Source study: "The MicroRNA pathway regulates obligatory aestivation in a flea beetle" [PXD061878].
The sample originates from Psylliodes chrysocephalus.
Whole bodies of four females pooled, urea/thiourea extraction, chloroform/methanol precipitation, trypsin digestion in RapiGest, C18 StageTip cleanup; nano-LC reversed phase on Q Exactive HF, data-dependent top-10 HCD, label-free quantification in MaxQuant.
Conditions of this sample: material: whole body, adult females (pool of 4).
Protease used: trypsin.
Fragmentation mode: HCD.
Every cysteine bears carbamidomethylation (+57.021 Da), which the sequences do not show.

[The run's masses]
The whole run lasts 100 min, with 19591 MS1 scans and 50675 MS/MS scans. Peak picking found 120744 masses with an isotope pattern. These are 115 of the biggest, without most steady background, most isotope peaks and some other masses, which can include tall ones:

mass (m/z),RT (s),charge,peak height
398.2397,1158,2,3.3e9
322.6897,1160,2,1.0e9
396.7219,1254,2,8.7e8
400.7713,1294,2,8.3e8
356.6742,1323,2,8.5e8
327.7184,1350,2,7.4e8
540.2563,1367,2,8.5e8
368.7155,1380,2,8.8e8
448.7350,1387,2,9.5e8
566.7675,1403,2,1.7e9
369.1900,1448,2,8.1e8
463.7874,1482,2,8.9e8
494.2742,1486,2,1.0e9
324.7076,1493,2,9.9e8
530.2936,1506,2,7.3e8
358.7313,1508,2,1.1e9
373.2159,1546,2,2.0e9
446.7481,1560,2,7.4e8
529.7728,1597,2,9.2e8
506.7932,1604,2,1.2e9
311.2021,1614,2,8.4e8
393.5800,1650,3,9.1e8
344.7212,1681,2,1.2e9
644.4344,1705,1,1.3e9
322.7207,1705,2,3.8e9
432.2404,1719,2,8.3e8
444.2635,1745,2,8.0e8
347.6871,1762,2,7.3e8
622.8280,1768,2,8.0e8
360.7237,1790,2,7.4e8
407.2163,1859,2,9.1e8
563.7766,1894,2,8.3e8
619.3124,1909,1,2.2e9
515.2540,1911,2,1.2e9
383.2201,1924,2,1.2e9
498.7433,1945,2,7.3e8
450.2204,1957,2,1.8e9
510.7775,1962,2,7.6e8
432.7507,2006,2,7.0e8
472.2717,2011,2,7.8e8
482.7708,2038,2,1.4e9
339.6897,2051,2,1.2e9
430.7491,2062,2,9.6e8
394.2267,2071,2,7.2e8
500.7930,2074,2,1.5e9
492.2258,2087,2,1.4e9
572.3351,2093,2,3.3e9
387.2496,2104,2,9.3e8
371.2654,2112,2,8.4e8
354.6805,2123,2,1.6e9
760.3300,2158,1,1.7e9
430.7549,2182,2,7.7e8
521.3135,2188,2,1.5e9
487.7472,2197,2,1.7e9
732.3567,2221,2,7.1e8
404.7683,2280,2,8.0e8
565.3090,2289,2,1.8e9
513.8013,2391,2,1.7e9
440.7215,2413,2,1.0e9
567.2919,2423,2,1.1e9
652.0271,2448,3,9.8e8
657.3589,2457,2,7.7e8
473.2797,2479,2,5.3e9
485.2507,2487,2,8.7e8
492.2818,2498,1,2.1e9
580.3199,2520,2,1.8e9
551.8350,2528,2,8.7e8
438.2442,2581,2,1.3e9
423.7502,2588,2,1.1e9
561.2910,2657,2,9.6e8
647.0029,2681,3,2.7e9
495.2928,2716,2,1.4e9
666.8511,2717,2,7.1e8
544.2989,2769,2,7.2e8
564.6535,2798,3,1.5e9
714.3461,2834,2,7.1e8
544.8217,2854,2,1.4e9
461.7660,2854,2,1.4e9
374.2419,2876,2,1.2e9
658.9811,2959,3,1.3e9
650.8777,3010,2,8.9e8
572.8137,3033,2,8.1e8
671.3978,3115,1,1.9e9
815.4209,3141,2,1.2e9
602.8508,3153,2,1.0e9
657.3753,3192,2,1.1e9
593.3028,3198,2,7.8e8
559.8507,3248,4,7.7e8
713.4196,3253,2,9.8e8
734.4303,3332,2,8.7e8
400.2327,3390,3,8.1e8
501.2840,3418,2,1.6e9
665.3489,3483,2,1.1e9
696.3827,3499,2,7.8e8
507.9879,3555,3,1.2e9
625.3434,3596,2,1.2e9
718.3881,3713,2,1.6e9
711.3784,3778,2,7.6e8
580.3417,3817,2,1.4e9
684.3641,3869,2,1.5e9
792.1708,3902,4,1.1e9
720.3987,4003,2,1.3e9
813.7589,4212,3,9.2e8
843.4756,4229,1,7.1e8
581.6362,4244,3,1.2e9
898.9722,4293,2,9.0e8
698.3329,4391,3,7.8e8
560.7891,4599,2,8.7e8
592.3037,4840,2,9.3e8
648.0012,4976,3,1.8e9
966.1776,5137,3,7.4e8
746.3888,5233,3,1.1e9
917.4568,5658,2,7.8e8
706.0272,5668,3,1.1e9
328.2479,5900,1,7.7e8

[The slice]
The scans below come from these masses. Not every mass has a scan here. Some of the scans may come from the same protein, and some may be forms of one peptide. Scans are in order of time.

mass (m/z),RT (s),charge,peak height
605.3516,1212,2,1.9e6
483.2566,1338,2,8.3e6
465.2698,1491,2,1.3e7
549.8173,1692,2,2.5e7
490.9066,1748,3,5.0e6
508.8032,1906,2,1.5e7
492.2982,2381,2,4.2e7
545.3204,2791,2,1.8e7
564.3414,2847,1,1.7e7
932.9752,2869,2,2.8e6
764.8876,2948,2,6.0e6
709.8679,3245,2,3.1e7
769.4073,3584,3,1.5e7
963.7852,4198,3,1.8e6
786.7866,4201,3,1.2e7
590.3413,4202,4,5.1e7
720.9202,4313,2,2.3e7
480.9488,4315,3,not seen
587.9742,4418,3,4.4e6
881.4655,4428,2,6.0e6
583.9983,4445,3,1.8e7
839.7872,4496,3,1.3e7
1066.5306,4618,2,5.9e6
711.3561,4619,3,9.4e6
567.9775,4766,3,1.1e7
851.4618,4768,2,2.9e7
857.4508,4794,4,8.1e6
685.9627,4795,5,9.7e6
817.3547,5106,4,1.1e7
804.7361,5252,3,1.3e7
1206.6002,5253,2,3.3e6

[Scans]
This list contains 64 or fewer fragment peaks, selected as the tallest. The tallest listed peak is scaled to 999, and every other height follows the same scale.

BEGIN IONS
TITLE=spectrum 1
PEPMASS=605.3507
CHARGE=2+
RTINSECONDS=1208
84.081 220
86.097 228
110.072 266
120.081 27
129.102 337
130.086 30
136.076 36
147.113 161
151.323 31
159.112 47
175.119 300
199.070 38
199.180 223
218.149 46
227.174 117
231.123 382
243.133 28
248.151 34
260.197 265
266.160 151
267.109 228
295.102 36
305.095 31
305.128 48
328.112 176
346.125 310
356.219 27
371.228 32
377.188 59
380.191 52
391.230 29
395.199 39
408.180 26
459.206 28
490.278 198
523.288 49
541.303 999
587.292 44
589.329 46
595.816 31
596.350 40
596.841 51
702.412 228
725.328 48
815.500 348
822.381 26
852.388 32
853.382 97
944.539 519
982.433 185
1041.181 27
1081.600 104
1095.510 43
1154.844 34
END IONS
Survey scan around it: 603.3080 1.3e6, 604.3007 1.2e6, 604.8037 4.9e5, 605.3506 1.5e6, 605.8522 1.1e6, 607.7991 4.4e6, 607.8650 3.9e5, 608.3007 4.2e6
Interpretation: KHEIIVLSDR, 0.99
Ion assignments: 541.303 y9^2, 944.539 y8, 815.500 y7, 175.119 y1, 110.072 Imm-H, 86.097 Imm-L/I, 267.109 int HE, 702.412 y6, 199.180 int II-CO, 84.081 Imm-K-NH3, 490.278 b4-H2O, 266.160 b2, 227.174 int II, 1081.600 y9, 377.188 b3-H2O, 380.191 int HEI, 596.841 parent-NH3^2, 589.329 y5, 596.350 parent-H2O^2, 395.199 b3, 248.151 b2-H2O, 243.133 int EI, 356.219 int EII

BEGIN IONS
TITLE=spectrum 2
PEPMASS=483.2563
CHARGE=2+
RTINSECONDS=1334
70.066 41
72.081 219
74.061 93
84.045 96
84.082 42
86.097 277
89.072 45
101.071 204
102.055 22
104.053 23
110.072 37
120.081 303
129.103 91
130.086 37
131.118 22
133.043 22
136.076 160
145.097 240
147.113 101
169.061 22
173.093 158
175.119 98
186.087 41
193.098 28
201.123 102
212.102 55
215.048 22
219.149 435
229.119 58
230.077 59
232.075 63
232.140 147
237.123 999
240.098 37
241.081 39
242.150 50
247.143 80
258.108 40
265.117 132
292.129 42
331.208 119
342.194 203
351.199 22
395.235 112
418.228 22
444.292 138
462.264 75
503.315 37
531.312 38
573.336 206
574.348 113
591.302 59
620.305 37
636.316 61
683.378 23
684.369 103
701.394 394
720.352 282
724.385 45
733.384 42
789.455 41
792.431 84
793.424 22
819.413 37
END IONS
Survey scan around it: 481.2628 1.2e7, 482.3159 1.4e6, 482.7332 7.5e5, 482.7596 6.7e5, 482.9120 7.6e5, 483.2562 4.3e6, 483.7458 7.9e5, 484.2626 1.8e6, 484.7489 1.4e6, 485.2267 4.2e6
Interpretation: TYQELVGR, 0.99
Ion assignments: 237.123 a2, 701.394 y6, 86.097 Imm-L/I, 72.081 Imm-V, 573.336 y5, 101.071 Imm-Q, 342.194 y6-H2O^2, 136.076 Imm-Y, 232.140 y2, 444.292 y4, 265.117 b2, 331.208 y3, 684.369 y6-NH3, 175.119 y1, 84.045 Imm-E-H2O, 74.061 a1, 292.129 int YQ, 258.108 int QE, 240.098 int QE-H2O, 683.378 y6-H2O, 351.199 y6^2, 102.055 Imm-E

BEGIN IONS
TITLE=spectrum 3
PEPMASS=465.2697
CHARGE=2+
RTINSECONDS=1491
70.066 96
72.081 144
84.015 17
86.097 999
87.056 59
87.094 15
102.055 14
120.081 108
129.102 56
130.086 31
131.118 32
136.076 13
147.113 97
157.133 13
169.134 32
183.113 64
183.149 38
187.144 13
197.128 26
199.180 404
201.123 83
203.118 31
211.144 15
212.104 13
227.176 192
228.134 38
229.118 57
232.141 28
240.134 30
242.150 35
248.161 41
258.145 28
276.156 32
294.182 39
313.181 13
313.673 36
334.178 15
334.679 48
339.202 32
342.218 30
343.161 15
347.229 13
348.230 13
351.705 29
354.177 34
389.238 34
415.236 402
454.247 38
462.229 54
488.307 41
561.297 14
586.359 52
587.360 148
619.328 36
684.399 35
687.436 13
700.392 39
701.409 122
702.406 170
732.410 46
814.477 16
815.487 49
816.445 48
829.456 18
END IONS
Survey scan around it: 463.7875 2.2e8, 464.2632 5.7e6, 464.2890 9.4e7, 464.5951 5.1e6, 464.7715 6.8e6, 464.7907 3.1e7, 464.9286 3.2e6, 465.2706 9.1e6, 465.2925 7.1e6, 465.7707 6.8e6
Interpretation: LDNVVLEK, 0.99
Ion assignments: 86.097 Imm-L/I, 72.081 Imm-V, 147.113 y1, 201.123 a2, 87.056 Imm-N, 229.118 b2, 129.102 y1-H2O, 816.445 y7, 488.307 y4, 684.399 y6-NH3, 389.238 y3, 276.156 y2, 130.086 y1-NH3, 258.145 y2-H2O, 343.161 b3, 102.055 Imm-E

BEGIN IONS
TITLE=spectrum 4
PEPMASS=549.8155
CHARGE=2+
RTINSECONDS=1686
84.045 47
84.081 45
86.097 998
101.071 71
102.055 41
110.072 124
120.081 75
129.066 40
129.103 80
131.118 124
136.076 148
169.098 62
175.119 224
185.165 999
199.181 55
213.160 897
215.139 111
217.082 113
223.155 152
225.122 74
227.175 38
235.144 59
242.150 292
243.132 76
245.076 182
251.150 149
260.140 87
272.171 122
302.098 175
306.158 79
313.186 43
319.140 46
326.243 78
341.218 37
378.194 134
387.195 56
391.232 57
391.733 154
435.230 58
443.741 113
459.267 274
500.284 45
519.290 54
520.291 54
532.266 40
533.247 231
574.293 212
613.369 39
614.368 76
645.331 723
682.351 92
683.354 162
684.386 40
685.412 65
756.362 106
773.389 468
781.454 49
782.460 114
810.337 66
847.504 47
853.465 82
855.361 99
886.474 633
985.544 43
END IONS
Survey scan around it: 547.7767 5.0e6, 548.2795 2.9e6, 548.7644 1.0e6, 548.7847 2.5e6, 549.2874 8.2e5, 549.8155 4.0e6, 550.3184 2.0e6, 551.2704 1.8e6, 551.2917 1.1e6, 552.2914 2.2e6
Interpretation: IVLQADGNIR, 0.99
Ion assignments: 185.165 a2, 86.097 Imm-L/I, 213.160 b2, 645.331 y6, 886.474 y8, 773.389 y7, 242.150 int LQ, 459.267 y4, 175.119 y1, 574.293 y5, 378.194 y7-H2O^2, 443.741 y8^2, 756.362 y7-NH3, 326.243 b3, 101.071 Imm-Q, 435.230 y8-NH3^2, 387.195 y7^2, 84.045 Imm-Q-NH3, 985.544 y9, 313.186 int LQA, 341.218 int VLQ

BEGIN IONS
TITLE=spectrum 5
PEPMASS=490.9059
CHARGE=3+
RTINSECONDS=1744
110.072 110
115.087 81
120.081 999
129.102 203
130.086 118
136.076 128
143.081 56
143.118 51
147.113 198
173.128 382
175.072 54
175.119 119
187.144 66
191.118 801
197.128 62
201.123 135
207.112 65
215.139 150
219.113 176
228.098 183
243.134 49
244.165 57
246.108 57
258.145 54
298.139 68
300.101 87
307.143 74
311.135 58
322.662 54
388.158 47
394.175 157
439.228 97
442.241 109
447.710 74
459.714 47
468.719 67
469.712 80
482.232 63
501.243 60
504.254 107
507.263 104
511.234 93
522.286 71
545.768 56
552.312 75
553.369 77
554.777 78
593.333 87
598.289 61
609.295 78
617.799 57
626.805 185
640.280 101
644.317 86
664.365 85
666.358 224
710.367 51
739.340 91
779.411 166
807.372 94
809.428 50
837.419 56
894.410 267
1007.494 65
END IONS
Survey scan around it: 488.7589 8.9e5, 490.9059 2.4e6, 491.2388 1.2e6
Interpretation: AFGSTLSYHISCK, 0.99
Ion assignments: 120.081 Imm-F, 191.118 a2, 173.128 int LS-CO, 894.410 y7, 129.102 y1-H2O, 147.113 y1, 626.805 y11^2, 228.098 int GST-H2O, 219.113 b2, 394.175 y3, 215.139 int TL, 201.123 int LS, 136.076 Imm-Y, 130.086 y1-NH3, 110.072 Imm-H, 504.254 y8^2, 507.263 y4, 807.372 y6, 644.317 y5, 554.777 y9^2, 307.143 y2, 447.710 y7^2, 187.144 int TL-CO, 1007.494 y8, 197.128 int TL-H2O, 598.289 y10^2, 501.243 int LSYH, 617.799 y11-H2O^2, 246.108 int GST, 545.768 y9-H2O^2, 322.662 y5^2, 388.158 int SYH

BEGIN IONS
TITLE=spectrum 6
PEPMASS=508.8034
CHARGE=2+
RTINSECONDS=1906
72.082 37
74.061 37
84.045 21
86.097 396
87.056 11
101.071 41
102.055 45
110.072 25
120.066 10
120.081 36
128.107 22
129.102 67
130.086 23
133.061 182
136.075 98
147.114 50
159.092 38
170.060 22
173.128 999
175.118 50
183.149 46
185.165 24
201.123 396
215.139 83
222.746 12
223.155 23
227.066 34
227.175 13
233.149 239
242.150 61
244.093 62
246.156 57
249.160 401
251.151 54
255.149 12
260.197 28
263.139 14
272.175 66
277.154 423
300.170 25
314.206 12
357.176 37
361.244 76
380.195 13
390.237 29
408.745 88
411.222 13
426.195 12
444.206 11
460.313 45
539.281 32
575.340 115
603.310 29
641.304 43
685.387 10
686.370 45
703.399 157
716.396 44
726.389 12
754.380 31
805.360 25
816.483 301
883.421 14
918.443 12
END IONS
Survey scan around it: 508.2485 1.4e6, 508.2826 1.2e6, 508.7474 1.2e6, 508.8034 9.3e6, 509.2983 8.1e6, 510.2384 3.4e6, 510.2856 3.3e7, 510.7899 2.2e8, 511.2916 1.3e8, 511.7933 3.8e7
Interpretation: TVIQDVTLK, 0.99
Ion assignments: 173.128 a2, 201.123 b2, 86.097 Imm-L/I, 816.483 y7, 703.399 y6, 575.340 y5, 408.745 y7^2, 215.139 int TL, 361.244 y3, 129.102 y1-H2O, 244.093 int QD, 242.150 int IQ, 147.114 y1, 460.313 y4, 686.370 y6-NH3, 101.071 Imm-Q, 72.082 Imm-V, 357.176 int IQD, 74.061 a1, 539.281 b5-H2O, 260.197 y2, 130.086 y1-NH3, 84.045 Imm-Q-NH3, 314.206 b3, 444.206 int QDVT, 685.387 y6-H2O

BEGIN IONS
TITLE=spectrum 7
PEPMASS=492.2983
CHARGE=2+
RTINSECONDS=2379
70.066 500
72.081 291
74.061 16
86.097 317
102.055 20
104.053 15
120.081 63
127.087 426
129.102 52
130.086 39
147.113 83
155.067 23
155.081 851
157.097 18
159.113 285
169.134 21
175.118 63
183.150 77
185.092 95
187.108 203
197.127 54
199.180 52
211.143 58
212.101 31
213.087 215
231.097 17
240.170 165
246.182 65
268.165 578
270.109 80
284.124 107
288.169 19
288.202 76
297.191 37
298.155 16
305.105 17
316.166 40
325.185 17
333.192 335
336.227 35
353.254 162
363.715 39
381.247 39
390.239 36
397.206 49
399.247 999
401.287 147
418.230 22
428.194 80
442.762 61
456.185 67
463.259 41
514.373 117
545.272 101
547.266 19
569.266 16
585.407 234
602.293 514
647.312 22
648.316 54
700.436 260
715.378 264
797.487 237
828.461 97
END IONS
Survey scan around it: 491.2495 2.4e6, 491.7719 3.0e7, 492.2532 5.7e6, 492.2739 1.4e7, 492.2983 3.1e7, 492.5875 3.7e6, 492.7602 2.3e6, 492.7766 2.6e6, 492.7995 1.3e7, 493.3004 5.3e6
Interpretation: VSPDALIIR, 0.99
Ion assignments: 399.247 y7^2, 70.066 Imm-P, 86.097 Imm-L/I, 72.081 Imm-V, 159.113 a2, 700.436 y6, 797.487 y7, 585.407 y5, 213.087 int PD, 187.108 b2, 401.287 y3, 514.373 y4, 284.124 int PDA, 185.092 int SP, 288.202 y2, 175.118 y1, 442.762 y8^2, 397.206 int PDAL, 390.239 y7-H2O^2, 157.097 int SP-CO

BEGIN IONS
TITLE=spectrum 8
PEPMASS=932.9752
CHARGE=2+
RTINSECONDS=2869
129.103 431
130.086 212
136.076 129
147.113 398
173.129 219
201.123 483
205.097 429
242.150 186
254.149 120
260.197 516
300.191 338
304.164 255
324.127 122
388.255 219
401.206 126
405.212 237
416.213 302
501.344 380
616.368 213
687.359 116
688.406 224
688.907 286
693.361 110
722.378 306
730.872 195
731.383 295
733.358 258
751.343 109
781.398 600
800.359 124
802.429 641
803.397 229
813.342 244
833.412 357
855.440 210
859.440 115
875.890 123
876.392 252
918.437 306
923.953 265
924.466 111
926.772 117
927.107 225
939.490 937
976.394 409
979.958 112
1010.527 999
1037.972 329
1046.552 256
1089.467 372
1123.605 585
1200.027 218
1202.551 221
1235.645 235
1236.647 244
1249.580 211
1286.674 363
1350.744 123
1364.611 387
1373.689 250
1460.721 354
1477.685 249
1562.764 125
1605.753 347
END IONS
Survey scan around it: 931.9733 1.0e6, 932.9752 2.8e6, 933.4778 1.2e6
Interpretation: FGVTSSYLAHADDLQIK, 0.99
Ion assignments: 1010.527 y9, 939.490 y8, 802.429 y7, 781.398 y14^2, 1123.605 y10, 260.197 y2, 201.123 int VT, 129.103 y1-H2O, 205.097 b2, 147.113 y1, 1364.611 b13, 501.344 y4, 1286.674 y11, 1460.721 y13, 1605.753 b15, 731.383 y6, 304.164 b3, 1373.689 y12, 1477.685 b14, 405.212 b4, 388.255 y3, 173.129 int VT-CO, 616.368 y5, 130.086 y1-NH3, 1249.580 b12, 730.872 y13^2, 242.150 int LQ, 136.076 Imm-Y, 324.127 int HAD, 687.359 y12^2, 859.440 y16^2, 924.466 parent-NH3^2

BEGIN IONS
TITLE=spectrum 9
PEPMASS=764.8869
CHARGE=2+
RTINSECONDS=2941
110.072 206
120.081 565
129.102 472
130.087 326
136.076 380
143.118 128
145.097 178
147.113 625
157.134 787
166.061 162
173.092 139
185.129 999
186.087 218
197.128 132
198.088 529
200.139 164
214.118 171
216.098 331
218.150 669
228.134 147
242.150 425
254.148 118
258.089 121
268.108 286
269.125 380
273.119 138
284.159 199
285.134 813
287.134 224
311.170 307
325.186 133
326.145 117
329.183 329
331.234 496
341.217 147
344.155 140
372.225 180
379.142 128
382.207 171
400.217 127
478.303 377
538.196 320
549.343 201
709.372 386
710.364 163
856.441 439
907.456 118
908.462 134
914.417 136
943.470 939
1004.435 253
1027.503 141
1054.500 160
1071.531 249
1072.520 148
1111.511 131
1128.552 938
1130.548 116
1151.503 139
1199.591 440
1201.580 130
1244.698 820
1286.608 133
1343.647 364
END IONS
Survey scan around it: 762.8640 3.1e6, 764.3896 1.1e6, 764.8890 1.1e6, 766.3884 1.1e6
Interpretation: LAGSAGQSFCAFLAK with an M+1 precursor, 0.99
Ion assignments: 185.129 b2, 943.470 y8, 1128.552 y10, 157.134 a2, 218.150 y2, 147.113 y1, 120.081 Imm-F, 198.088 int QS-H2O, 331.234 y3, 129.102 y1-H2O, 1199.591 y11, 856.441 y7, 242.150 b3, 709.372 y6, 478.303 y4, 1343.647 y13, 216.098 int QS, 329.183 b4, 130.087 y1-NH3, 311.170 b4-H2O, 1071.531 y9, 287.134 int AGSA, 186.087 int GQ, 549.343 y5, 372.225 a5, 382.207 b5-H2O, 200.139 y2-H2O, 1054.500 y9-NH3, 344.155 int SAGQ, 273.119 int GQS, 379.142 int FCA, 400.217 b5

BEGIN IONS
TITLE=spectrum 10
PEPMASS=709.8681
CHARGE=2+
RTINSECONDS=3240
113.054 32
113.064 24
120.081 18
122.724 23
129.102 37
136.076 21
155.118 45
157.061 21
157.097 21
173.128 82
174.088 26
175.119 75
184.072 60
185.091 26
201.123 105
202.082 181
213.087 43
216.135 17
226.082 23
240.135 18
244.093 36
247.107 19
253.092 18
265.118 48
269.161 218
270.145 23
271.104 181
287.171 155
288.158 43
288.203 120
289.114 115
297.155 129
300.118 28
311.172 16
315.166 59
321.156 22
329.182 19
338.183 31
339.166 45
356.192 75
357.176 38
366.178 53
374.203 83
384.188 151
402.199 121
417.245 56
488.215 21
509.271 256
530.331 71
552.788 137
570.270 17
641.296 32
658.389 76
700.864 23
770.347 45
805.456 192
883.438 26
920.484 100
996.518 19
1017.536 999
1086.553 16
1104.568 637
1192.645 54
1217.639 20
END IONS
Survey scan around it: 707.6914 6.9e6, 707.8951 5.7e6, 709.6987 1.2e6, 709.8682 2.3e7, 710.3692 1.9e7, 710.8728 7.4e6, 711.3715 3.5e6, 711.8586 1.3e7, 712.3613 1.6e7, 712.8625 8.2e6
Interpretation: GGSISPDFQLELR, 0.99
Ion assignments: 1017.536 y8, 1104.568 y9, 509.271 y8^2, 805.456 y6, 202.082 b3, 287.171 a4, 384.188 b5-H2O, 552.788 y9^2, 297.155 b4-H2O, 402.199 b5, 288.203 y2, 201.123 int SI, 920.484 y7, 374.203 a5, 173.128 int SI-CO, 658.389 y5, 175.119 y1, 530.331 y4, 184.072 b3-H2O, 315.166 b4, 417.245 y3, 213.087 int PD, 300.118 int SPD, 174.088 a3, 185.091 int SP, 700.864 parent-H2O^2, 488.215 int PDFQ, 157.097 int SP-CO, 120.081 Imm-F, 1086.553 y9-H2O

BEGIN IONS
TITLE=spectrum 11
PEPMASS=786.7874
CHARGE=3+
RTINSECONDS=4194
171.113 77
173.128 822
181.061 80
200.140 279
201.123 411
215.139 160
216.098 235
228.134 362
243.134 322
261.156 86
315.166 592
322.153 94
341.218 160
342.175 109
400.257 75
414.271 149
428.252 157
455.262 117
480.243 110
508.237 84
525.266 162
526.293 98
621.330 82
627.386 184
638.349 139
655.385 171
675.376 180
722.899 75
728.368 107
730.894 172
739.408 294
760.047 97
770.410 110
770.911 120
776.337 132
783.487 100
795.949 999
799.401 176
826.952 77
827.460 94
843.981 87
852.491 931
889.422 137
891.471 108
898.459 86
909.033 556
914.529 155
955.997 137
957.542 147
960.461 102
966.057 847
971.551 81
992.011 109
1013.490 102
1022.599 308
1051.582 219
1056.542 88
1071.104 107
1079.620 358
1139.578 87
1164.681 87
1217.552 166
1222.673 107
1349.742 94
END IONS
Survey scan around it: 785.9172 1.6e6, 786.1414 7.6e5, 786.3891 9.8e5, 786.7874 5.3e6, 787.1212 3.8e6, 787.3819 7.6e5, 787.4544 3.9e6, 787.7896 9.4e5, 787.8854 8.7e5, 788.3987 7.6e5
Interpretation: SLNLNLILQNALHMRPGVNIK, 0.99
Ion assignments: 795.949 y14^2, 852.491 y15^2, 966.057 y17^2, 173.128 a2, 315.166 b3, 909.033 y16^2, 201.123 b2, 228.134 int LN, 1079.620 y19^2, 1022.599 y18^2, 739.408 y13^2, 200.140 int LN-CO, 1051.582 y9, 627.386 y6, 675.376 y12^2, 730.894 y13-NH3^2, 655.385 b6, 525.266 b5-NH3, 341.218 int LNL, 428.252 b4, 914.529 y8, 957.542 y17-NH3^2, 638.349 b6-NH3, 455.262 int LNLN, 342.175 int NLN, 1071.104 y19-NH3^2, 783.487 y7, 526.293 y9^2, 1349.742 y12, 843.981 y15-NH3^2, 1164.681 y10, 400.257 a4

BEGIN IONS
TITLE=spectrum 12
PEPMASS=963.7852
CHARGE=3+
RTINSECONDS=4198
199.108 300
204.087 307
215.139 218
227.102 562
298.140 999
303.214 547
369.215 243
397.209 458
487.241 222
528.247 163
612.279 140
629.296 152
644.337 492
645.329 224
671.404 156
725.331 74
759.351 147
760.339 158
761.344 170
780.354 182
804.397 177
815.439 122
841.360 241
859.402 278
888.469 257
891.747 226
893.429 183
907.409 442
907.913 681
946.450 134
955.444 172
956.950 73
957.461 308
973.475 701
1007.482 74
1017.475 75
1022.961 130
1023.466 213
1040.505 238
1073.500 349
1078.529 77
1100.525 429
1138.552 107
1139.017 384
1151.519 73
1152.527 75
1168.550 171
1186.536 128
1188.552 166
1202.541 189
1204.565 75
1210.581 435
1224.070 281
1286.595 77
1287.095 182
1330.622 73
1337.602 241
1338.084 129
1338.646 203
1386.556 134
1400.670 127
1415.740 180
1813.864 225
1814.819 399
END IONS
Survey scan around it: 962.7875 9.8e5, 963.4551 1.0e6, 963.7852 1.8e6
Interpretation: TLPEAVMTMVPEAWQ[Deamidated]NDPTMPEDKR with an M+2 precursor, 0.80; TLPEAVMTMVPEAWQN[Deamidated]DPTMPEDKR with an M+2 precursor, 0.05
Ion assignments for the leading candidate: 298.140 int PEA, 973.475 y8, 907.913 y15^2, 303.214 y2, 644.337 y5, 397.209 int PEAV, 1814.819 y15, 1139.017 y19^2, 1073.500 y18^2, 957.461 y16^2, 1224.070 y21^2, 859.402 y7-NH3, 891.747 y23^3, 487.241 y8^2, 215.139 b2, 1023.466 y17^2 iso1, 1202.541 y10, 1188.552 y20^2, 629.296 int PEAVMT, 759.351 y12^2, 1022.961 y17^2

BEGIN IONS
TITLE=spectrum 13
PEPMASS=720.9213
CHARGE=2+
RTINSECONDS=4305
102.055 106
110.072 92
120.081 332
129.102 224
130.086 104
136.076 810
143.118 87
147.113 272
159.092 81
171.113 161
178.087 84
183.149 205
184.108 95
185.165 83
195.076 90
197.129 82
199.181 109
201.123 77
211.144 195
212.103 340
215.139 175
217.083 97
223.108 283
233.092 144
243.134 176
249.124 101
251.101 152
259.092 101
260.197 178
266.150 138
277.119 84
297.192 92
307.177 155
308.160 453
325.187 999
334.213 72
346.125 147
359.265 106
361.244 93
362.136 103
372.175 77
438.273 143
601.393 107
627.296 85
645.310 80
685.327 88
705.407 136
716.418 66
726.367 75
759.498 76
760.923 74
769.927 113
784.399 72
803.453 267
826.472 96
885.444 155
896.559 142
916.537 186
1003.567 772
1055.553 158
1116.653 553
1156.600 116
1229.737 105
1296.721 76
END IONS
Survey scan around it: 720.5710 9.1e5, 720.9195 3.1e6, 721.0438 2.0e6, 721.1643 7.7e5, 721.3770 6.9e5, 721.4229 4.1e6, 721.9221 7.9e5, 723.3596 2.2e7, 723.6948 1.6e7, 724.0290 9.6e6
Interpretation: NPIISISDLEVLK, 0.99
Ion assignments: 325.187 b3, 1003.567 y9, 1116.653 y10, 308.160 b3-NH3, 212.103 b2, 147.113 y1, 803.453 y7, 129.102 y1-H2O, 183.149 int PI-CO, 211.144 int PI, 916.537 y8, 260.197 y2, 243.134 int LE, 215.139 int LE-CO, 307.177 b3-H2O, 438.273 b4, 601.393 y5, 102.055 Imm-E, 359.265 y3, 1229.737 y11, 130.086 y1-NH3, 184.108 a2, 297.192 a3, 195.076 b2-NH3, 201.123 int IS, 716.418 y6
Apparently also in the isolation window: YSEELELDDAVHTAILTLK [z=3] - 251.101 b2, 361.244 y3, 759.498 y7, 896.559 y8, 1296.721 y12

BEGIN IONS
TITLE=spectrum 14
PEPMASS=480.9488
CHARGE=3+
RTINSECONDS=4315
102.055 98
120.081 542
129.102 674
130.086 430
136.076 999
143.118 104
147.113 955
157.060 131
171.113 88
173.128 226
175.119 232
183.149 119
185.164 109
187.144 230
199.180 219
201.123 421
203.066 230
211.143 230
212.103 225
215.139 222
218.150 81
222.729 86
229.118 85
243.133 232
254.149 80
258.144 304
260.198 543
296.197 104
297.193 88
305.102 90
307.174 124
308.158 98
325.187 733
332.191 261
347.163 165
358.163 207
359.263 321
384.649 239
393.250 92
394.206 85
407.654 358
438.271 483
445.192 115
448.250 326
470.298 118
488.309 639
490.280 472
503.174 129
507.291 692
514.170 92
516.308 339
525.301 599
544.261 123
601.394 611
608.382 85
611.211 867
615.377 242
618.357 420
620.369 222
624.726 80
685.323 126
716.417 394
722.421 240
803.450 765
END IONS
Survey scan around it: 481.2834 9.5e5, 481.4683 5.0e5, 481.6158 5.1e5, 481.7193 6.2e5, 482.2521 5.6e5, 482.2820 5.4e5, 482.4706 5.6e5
The same neutral mass as scan 13, in a different charge state and at about the same time. Recurring here: scan 13's b3, b4, y1, y2, y3, y5, y6 and y7.
Interpretation: NPIISISDLEVLK, 0.99
Ion assignments: 147.113 y1, 803.450 y7, 325.187 b3, 507.291 b5-H2O, 129.102 y1-H2O, 488.309 y4, 601.394 y5, 525.301 b5, 260.198 y2, 438.271 b4, 130.086 y1-NH3, 201.123 int IS, 716.417 y6, 359.263 y3, 615.377 y11^2, 243.133 int LE, 203.066 int SD, 211.143 int PI, 173.128 int IS-CO, 212.103 b2, 215.139 int LE-CO, 620.369 b6-H2O, 358.163 int DLE, 307.174 b3-H2O, 183.149 int PI-CO, 470.298 y4-H2O, 445.192 int SDLE, 102.055 Imm-E, 308.158 b3-NH3, 297.193 a3, 229.118 int DL

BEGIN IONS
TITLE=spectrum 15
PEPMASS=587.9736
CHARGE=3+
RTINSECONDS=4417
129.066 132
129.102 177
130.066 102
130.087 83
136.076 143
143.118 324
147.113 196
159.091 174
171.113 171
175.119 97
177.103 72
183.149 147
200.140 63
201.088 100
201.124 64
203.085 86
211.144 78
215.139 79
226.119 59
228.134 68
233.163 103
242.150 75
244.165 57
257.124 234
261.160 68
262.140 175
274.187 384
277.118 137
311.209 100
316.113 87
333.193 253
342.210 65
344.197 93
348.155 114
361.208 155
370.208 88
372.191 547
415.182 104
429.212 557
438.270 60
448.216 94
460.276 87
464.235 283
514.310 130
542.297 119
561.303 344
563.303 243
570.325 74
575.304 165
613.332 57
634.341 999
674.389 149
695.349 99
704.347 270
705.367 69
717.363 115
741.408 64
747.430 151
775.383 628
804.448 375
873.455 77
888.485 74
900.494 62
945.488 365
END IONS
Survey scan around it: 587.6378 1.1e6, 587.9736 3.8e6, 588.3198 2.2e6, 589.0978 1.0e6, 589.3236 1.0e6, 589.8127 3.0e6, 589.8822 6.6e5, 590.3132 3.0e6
Interpretation: GAQIFEAVGLAEDVVDK with an M+1 precursor, 0.99
Ion assignments: 775.383 y7, 945.488 y9, 704.347 y6, 257.124 b3, 147.113 y1, 129.102 y1-H2O, 262.140 y2, 575.304 y5, 361.208 y3, 129.066 b2, 717.363 b7, 348.155 int FEA, 415.182 int AEDV, 370.208 b4, 316.113 int AED, 460.276 y4, 130.087 y1-NH3, 873.455 b9, 242.150 int GLA, 228.134 int AVG

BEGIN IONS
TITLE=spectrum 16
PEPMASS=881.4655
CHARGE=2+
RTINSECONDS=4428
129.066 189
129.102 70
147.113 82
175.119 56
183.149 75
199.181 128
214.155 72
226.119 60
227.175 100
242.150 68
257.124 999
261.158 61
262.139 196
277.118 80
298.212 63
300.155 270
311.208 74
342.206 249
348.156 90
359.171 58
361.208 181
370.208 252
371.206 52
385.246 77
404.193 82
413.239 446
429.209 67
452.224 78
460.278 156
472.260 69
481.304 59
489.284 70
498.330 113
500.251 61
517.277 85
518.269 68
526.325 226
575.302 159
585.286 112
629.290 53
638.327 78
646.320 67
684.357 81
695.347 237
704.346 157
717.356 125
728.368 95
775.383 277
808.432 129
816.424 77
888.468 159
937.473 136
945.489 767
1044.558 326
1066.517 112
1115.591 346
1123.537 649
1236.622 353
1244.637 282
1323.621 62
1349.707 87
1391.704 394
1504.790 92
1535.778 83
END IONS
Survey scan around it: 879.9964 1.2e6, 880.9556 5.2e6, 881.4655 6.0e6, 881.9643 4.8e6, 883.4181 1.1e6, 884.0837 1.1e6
Interpretation: GAQIFEAVGLAEDVVDK with an M+1 precursor, 0.90
Ion assignments: 257.124 b3, 945.489 y9, 1391.704 y13, 1115.591 y11, 1044.558 y10, 1244.637 y12, 775.383 y7, 300.155 int EAV, 370.208 b4, 262.139 y2, 129.066 b2, 361.208 y3, 575.302 y5, 888.468 y8, 704.346 y6, 460.278 y4, 717.356 b7, 1504.790 y14, 348.156 int FEA, 517.277 b5, 147.113 y1, 277.118 int FE, 816.424 b8, 214.155 int QI-CO, 489.284 a5, 129.102 y1-H2O, 242.150 int QI, 646.320 b6, 500.251 b5-NH3, 261.158 int IF, 629.290 b6-NH3

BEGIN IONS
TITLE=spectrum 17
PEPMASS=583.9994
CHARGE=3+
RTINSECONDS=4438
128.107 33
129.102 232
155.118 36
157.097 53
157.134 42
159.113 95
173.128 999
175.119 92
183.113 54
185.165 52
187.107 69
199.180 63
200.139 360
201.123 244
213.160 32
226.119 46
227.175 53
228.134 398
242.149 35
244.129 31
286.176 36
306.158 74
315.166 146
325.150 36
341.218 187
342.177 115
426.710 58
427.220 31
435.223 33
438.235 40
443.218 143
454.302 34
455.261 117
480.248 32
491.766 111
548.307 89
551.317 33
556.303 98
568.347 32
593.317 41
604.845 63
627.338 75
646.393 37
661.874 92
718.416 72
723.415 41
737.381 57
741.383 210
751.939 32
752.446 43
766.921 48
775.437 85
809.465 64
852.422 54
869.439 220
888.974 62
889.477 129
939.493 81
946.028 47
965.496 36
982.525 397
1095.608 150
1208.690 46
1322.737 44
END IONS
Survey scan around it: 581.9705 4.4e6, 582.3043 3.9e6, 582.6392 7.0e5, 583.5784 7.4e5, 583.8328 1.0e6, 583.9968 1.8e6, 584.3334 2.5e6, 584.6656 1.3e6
Compared with scan 11, this peptide measures about 608.36 Da lighter. Shared peaks include scan 11's b2 and b3. Shifted by that mass: that scan's y7 to 175.119 (y1 here), y8 to 306.158 (y2 here), y9 to 443.218 (y3 here), y10 to 556.303 (y4 here), y12 to 741.383 (y6 here).
Interpretation: SLNLNLILQNALHMR, 0.99
Ion assignments: 173.128 a2, 228.134 int LN, 982.525 y8, 200.139 int LN-CO, 201.123 b2, 869.439 y7, 741.383 y6, 341.218 int LNL, 1095.608 y9, 315.166 b3, 443.218 y3, 455.261 int LNLN, 342.177 int NLN, 491.766 y8^2, 556.303 y4, 661.874 y11^2, 175.119 y1, 548.307 y9^2, 775.437 y13^2, 627.338 y5, 306.158 y2, 718.416 y12^2, 199.180 int LI-CO, 604.845 y10^2, 426.710 y7-NH3^2, 852.422 y7-NH3, 183.113 b2-H2O, 227.175 int LI, 766.921 y13-NH3^2, 1208.690 y10, 1322.737 y11, 965.496 y8-NH3, 242.149 int LQ, 454.302 int LNLI, 435.223 y7^2

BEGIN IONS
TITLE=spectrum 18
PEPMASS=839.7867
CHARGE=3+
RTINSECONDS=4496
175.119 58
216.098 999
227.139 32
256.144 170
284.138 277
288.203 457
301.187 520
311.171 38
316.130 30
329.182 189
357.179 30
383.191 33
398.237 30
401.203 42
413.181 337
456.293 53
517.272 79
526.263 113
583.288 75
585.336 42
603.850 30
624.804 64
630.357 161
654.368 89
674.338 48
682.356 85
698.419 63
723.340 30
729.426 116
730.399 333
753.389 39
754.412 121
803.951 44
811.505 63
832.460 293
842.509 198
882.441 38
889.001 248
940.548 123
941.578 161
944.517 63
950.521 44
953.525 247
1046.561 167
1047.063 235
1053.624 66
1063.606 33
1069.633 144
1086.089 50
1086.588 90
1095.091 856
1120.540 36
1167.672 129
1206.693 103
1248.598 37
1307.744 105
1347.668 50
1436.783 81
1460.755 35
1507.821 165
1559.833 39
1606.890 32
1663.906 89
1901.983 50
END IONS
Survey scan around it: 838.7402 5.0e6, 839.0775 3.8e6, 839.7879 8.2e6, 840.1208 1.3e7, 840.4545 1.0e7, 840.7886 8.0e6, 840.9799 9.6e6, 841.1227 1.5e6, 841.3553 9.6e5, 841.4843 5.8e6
Interpretation: SAGLPWELGVAETHQVLVLNDLR, 0.99
Ion assignments: 216.098 b3, 1095.091 y19^2, 301.187 a4, 288.203 y2, 413.181 int PWE, 832.460 y15^2, 284.138 int PW, 889.001 y16^2, 953.525 y17^2, 1047.063 y18^2 iso1, 842.509 y7, 329.182 b4, 256.144 int PW-CO, 1046.561 y18^2, 1507.821 y13, 941.578 y8, 630.357 y5, 1069.633 y9, 754.412 y13^2, 729.426 y6, 526.263 int LPWE, 1307.744 y11, 1206.693 y10, 1086.588 y19-H2O^2 iso1, 654.368 y11^2, 1663.906 y15, 682.356 int PWELGV, 1436.783 y12, 517.272 y4, 583.288 int PWELG, 175.119 y1, 1086.089 y19-H2O^2, 803.951 y14^2, 401.203 int VAET, 311.171 b4-H2O, 1606.890 y14, 316.130 int WE, 357.179 int GVAE, 603.850 y10^2, 723.340 b7-H2O

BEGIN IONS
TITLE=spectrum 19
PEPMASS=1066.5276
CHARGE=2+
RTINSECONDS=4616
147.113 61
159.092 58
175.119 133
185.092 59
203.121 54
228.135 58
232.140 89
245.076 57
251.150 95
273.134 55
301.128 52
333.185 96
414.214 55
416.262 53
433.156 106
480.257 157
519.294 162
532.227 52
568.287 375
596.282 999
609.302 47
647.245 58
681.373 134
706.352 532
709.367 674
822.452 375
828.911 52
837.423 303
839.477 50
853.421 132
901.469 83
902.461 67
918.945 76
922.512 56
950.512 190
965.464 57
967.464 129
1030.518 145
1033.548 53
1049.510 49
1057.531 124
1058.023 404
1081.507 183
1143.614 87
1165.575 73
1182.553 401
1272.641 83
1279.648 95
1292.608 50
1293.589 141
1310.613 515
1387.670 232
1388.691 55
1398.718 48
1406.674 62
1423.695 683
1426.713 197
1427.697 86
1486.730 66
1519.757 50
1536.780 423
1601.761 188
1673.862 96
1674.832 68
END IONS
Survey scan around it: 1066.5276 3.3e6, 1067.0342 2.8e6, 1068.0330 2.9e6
Interpretation: [Gln->pyro-Glu]-QALYHLLQTNNFPEFTGR, 0.99
Ion assignments: 596.282 b5, 1423.695 y12, 709.367 b6, 706.352 y6, 1310.613 y11, 1536.780 y13, 1058.023 parent-NH3^2, 1182.553 y10, 568.287 a5, 822.452 b7, 837.423 y14^2, 1426.713 b12, 950.512 b8, 1081.507 y9, 480.257 y4, 1293.589 y11-NH3, 681.373 a6, 175.119 y1, 853.421 y7, 967.464 y8, 1057.531 parent-H2O^2, 333.185 y3, 251.150 int HL, 1279.648 b11, 232.140 y2, 1406.674 y12-NH3, 922.512 a8, 273.134 int YH-CO, 414.214 int LYH, 1033.548 b9-H2O, 301.128 int YH, 828.911 y14-NH3^2, 1519.757 y13-NH3, 1292.608 y11-H2O, 1398.718 a12, 609.302 y5

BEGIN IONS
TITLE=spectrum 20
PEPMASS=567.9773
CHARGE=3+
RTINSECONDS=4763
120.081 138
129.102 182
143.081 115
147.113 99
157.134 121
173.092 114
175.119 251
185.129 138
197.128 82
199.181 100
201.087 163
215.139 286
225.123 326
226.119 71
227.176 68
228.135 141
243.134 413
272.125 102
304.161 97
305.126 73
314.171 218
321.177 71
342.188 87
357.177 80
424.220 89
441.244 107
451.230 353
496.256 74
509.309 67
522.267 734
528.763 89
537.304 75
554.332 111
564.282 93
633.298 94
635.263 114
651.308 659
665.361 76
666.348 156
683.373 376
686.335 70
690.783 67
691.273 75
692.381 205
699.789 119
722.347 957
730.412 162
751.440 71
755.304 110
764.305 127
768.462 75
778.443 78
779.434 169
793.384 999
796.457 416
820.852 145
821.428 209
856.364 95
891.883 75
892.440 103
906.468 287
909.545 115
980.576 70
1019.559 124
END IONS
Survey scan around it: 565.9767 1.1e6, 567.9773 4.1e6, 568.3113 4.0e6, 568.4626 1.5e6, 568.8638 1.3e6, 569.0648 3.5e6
Interpretation: LGGVNLELLAAEAFER, 0.99
Ion assignments: 793.384 y7, 722.347 y6, 522.267 y4, 651.308 y5, 796.457 b8, 243.134 int LE, 683.373 b7, 451.230 y3, 225.123 int LE-H2O, 906.468 y8, 215.139 int LE-CO, 175.119 y1, 779.434 b8-NH3, 201.087 int AE, 666.348 b7-NH3, 228.135 b3, 120.081 Imm-F, 185.129 int LA, 1019.559 y9, 157.134 int LA-CO, 909.545 b9, 143.081 int AA, 173.092 int AE-CO, 554.332 b6, 441.244 b5, 272.125 int AAE, 199.181 int LL-CO, 304.161 y2, 633.298 y5-H2O, 424.220 b5-NH3, 357.177 int NLE, 778.443 b8-H2O, 665.361 b7-H2O, 768.462 a8, 537.304 b6-NH3, 226.119 y3^2, 980.576 b10, 227.176 int LL

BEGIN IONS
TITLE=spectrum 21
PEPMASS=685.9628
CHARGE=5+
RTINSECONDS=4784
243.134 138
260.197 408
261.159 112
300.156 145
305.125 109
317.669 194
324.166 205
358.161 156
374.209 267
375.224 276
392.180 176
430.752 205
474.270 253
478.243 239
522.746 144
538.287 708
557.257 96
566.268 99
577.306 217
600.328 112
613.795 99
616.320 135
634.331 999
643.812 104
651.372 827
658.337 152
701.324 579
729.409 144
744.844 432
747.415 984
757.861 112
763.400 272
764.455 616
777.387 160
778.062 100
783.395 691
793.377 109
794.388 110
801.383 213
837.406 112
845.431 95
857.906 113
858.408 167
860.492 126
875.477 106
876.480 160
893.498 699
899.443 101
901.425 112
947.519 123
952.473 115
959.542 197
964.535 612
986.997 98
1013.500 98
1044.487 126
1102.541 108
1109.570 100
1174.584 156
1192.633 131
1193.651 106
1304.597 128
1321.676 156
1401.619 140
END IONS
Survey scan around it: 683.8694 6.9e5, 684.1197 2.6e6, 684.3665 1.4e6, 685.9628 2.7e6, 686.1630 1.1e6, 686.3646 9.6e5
Interpretation: HSVPGVGLISPPPHHDIYSIEDLAELIYDLK with an M+1 precursor, 0.99
Ion assignments: 634.331 b7, 747.415 b8, 651.372 y5, 538.287 y4, 893.498 y7, 783.395 b22^3, 764.455 y6, 964.535 y8, 260.197 y2, 375.224 y3, 374.209 b8^2, 474.270 b10^2, 478.243 b5, 577.306 b6, 324.166 b3, 430.752 b9^2, 317.669 b7^2, 392.180 int DIY, 1174.584 b22^2, 1321.676 y11, 358.161 int IED, 300.156 int DLA, 729.409 b8-H2O, 243.134 int IE, 616.320 b7-H2O, 860.492 b9, 986.997 b19-H2O^2

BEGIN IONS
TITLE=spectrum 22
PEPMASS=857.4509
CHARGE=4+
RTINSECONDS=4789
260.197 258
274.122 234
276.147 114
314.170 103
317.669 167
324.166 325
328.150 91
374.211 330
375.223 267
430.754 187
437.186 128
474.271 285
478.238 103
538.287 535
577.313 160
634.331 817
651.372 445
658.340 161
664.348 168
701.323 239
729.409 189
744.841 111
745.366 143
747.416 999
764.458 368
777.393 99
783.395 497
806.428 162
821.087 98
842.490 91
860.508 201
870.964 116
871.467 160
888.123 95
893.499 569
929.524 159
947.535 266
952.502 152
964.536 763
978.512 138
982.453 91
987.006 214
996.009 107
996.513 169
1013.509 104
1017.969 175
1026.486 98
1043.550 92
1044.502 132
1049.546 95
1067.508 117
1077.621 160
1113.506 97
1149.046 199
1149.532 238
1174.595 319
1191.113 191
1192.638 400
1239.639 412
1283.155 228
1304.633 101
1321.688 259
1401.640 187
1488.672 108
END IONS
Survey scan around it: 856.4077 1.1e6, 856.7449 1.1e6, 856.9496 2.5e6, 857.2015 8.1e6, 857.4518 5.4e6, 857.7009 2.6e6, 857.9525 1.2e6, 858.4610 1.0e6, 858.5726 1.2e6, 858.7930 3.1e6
Interpretation: HSVPGVGLISPPPHHDIYSIEDLAELIYDLK with an M+2 precursor, 0.99
Ion assignments: 747.416 b8, 634.331 b7, 964.536 y8, 893.499 y7, 538.287 y4, 783.395 b22^3, 651.372 y5, 1239.639 y21^2, 1192.638 y10, 764.458 y6, 374.211 b8^2, 324.166 b3, 1174.595 b22^2, 474.271 b10^2, 375.223 y3, 947.535 b10, 1321.688 y11, 260.197 y2, 1283.155 y22^2, 987.006 b19-H2O^2, 860.508 b9, 1191.113 y20^2, 729.409 b8-H2O, 430.754 b9^2, 996.513 b19^2 iso1, 664.348 b19^3, 317.669 b7^2, 871.467 b17^2 iso1, 1077.621 y9, 577.313 b6, 929.524 b10-H2O, 952.502 b18^2, 870.964 b17^2, 996.009 b19^2, 314.170 int LAE, 478.238 b5, 821.087 b23^3, 1043.550 b20-H2O^2, 842.490 b9-H2O

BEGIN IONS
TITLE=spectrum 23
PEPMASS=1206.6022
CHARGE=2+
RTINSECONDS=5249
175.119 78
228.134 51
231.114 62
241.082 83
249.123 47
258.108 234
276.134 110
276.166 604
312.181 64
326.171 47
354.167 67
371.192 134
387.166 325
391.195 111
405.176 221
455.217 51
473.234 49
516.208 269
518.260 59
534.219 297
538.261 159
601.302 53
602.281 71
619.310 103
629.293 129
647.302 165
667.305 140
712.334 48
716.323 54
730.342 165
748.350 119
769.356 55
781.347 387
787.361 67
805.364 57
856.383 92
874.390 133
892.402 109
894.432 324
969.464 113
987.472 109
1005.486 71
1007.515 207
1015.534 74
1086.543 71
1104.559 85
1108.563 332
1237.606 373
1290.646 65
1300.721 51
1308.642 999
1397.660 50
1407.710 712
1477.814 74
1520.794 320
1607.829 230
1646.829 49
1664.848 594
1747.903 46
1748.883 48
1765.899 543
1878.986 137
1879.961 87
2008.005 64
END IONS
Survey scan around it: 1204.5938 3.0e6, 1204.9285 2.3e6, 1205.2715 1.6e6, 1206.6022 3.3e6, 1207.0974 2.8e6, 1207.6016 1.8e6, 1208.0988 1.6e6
Interpretation: EFQELTGSLVAETLLNEFDTR, 0.98
Ion assignments: 1308.642 y11, 1407.710 y12, 276.166 y2, 1664.848 y15, 1765.899 y16, 781.347 y6, 1237.606 y10, 1108.563 y9, 387.166 b3-H2O, 894.432 y7, 1520.794 y13, 534.219 b4, 516.208 b4-H2O, 258.108 int QE, 1607.829 y14, 405.176 b3, 1007.515 y8, 647.302 b5, 730.342 b6-H2O, 538.261 y4, 667.305 y5, 1878.986 y17, 371.192 int QEL, 874.390 b8-H2O, 629.293 b5-H2O, 748.350 b6, 391.195 y3, 276.134 int FQ, 892.402 b8, 987.472 b9-H2O, 619.310 y10^2, 1104.559 b10, 175.119 y1, 1005.486 b9, 1086.543 b10-H2O, 787.361 b7-H2O, 2008.005 y18, 518.260 int FQEL, 228.134 int LN, 1646.829 y15-H2O, 1748.883 y16-NH3, 249.123 a2

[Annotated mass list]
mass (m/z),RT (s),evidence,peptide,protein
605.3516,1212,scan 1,KHEIIVLSDR,Glutamate synthase [NADH] (A0A9P0GCQ0)
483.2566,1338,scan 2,TYQELVGR,Glutamate synthase [NADH] (A0A9P0GCQ0)
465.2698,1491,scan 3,LDNVVLEK,Glutamate synthase [NADH] (A0A9P0GCQ0)
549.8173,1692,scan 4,IVLQADGNIR,Glutamate synthase [NADH] (A0A9P0GCQ0)
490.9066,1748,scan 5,AFGSTLSYHISCK,Glutamate synthase [NADH] (A0A9P0GCQ0)
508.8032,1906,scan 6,TVIQDVTLK,Glutamate synthase [NADH] (A0A9P0GCQ0)
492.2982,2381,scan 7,VSPDALIIR,Glutamate synthase [NADH] (A0A9P0GCQ0)
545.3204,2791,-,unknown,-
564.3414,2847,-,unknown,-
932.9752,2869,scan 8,FGVTSSYLAHADDLQIK,Glutamate synthase [NADH] (A0A9P0GCQ0)
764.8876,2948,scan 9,LAGSAGQSFCAFLAK with an M+1 precursor,Glutamate synthase [NADH] (A0A9P0GCQ0)
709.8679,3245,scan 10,GGSISPDFQLELR,Glutamate synthase [NADH] (A0A9P0GCQ0)
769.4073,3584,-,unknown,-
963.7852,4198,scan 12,TLPEAVMTMVPEAWQ[Deamidated]NDPTMPEDKR with an M+2 precursor (uncertain),Glutamate synthase [NADH] (A0A9P0GCQ0)
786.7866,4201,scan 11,SLNLNLILQNALHMRPGVNIK,Glutamate synthase [NADH] (A0A9P0GCQ0)
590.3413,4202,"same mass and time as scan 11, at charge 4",SLNLNLILQNALHMRPGVNIK,Glutamate synthase [NADH] (A0A9P0GCQ0)
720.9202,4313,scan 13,NPIISISDLEVLK,Glutamate synthase [NADH] (A0A9P0GCQ0)
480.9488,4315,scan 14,NPIISISDLEVLK,Glutamate synthase [NADH] (A0A9P0GCQ0)
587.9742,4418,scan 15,GAQIFEAVGLAEDVVDK with an M+1 precursor,Glutamate synthase [NADH] (A0A9P0GCQ0)
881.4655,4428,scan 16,GAQIFEAVGLAEDVVDK with an M+1 precursor,Glutamate synthase [NADH] (A0A9P0GCQ0)
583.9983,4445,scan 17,SLNLNLILQNALHMR,Glutamate synthase [NADH] (A0A9P0GCQ0)
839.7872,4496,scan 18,SAGLPWELGVAETHQVLVLNDLR,Glutamate synthase [NADH] (A0A9P0GCQ0)
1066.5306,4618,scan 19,[Gln->pyro-Glu]-QALYHLLQTNNFPEFTGR,Glutamate synthase [NADH] (A0A9P0GCQ0)
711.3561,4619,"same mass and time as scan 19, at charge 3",[Gln->pyro-Glu]-QALYHLLQTNNFPEFTGR,Glutamate synthase [NADH] (A0A9P0GCQ0)
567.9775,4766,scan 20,LGGVNLELLAAEAFER,Glutamate synthase [NADH] (A0A9P0GCQ0)
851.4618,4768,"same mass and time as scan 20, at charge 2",LGGVNLELLAAEAFER,Glutamate synthase [NADH] (A0A9P0GCQ0)
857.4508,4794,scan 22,HSVPGVGLISPPPHHDIYSIEDLAELIYDLK with an M+2 precursor,Glutamate synthase [NADH] (A0A9P0GCQ0)
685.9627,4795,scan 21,HSVPGVGLISPPPHHDIYSIEDLAELIYDLK with an M+1 precursor,Glutamate synthase [NADH] (A0A9P0GCQ0)
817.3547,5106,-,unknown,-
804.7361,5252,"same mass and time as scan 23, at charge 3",EFQELTGSLVAETLLNEFDTR,Glutamate synthase [NADH] (A0A9P0GCQ0)
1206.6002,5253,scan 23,EFQELTGSLVAETLLNEFDTR,Glutamate synthase [NADH] (A0A9P0GCQ0)

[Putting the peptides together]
- Scans 1, 2, 3, 4, 5, 6, 7, 8, 9, 10, 11, 12, 13, 14, 15, 16, 17, 18, 19, 20, 21, 22 and 23: 20 peptides of Glutamate synthase [NADH] (PSYICH_LOCUS5645, A0A9P0GCQ0). These scans cover residues 311-335, 420-428, 571-583, 625-634, 747-763, 772-787, 794-802, 940-956, 983-1013, 1065-1087, 1090-1099, 1182-1189, 1205-1246, 1270-1282, 1298-1312, 1460-1480 and 1618-1635 of its 2038 residues.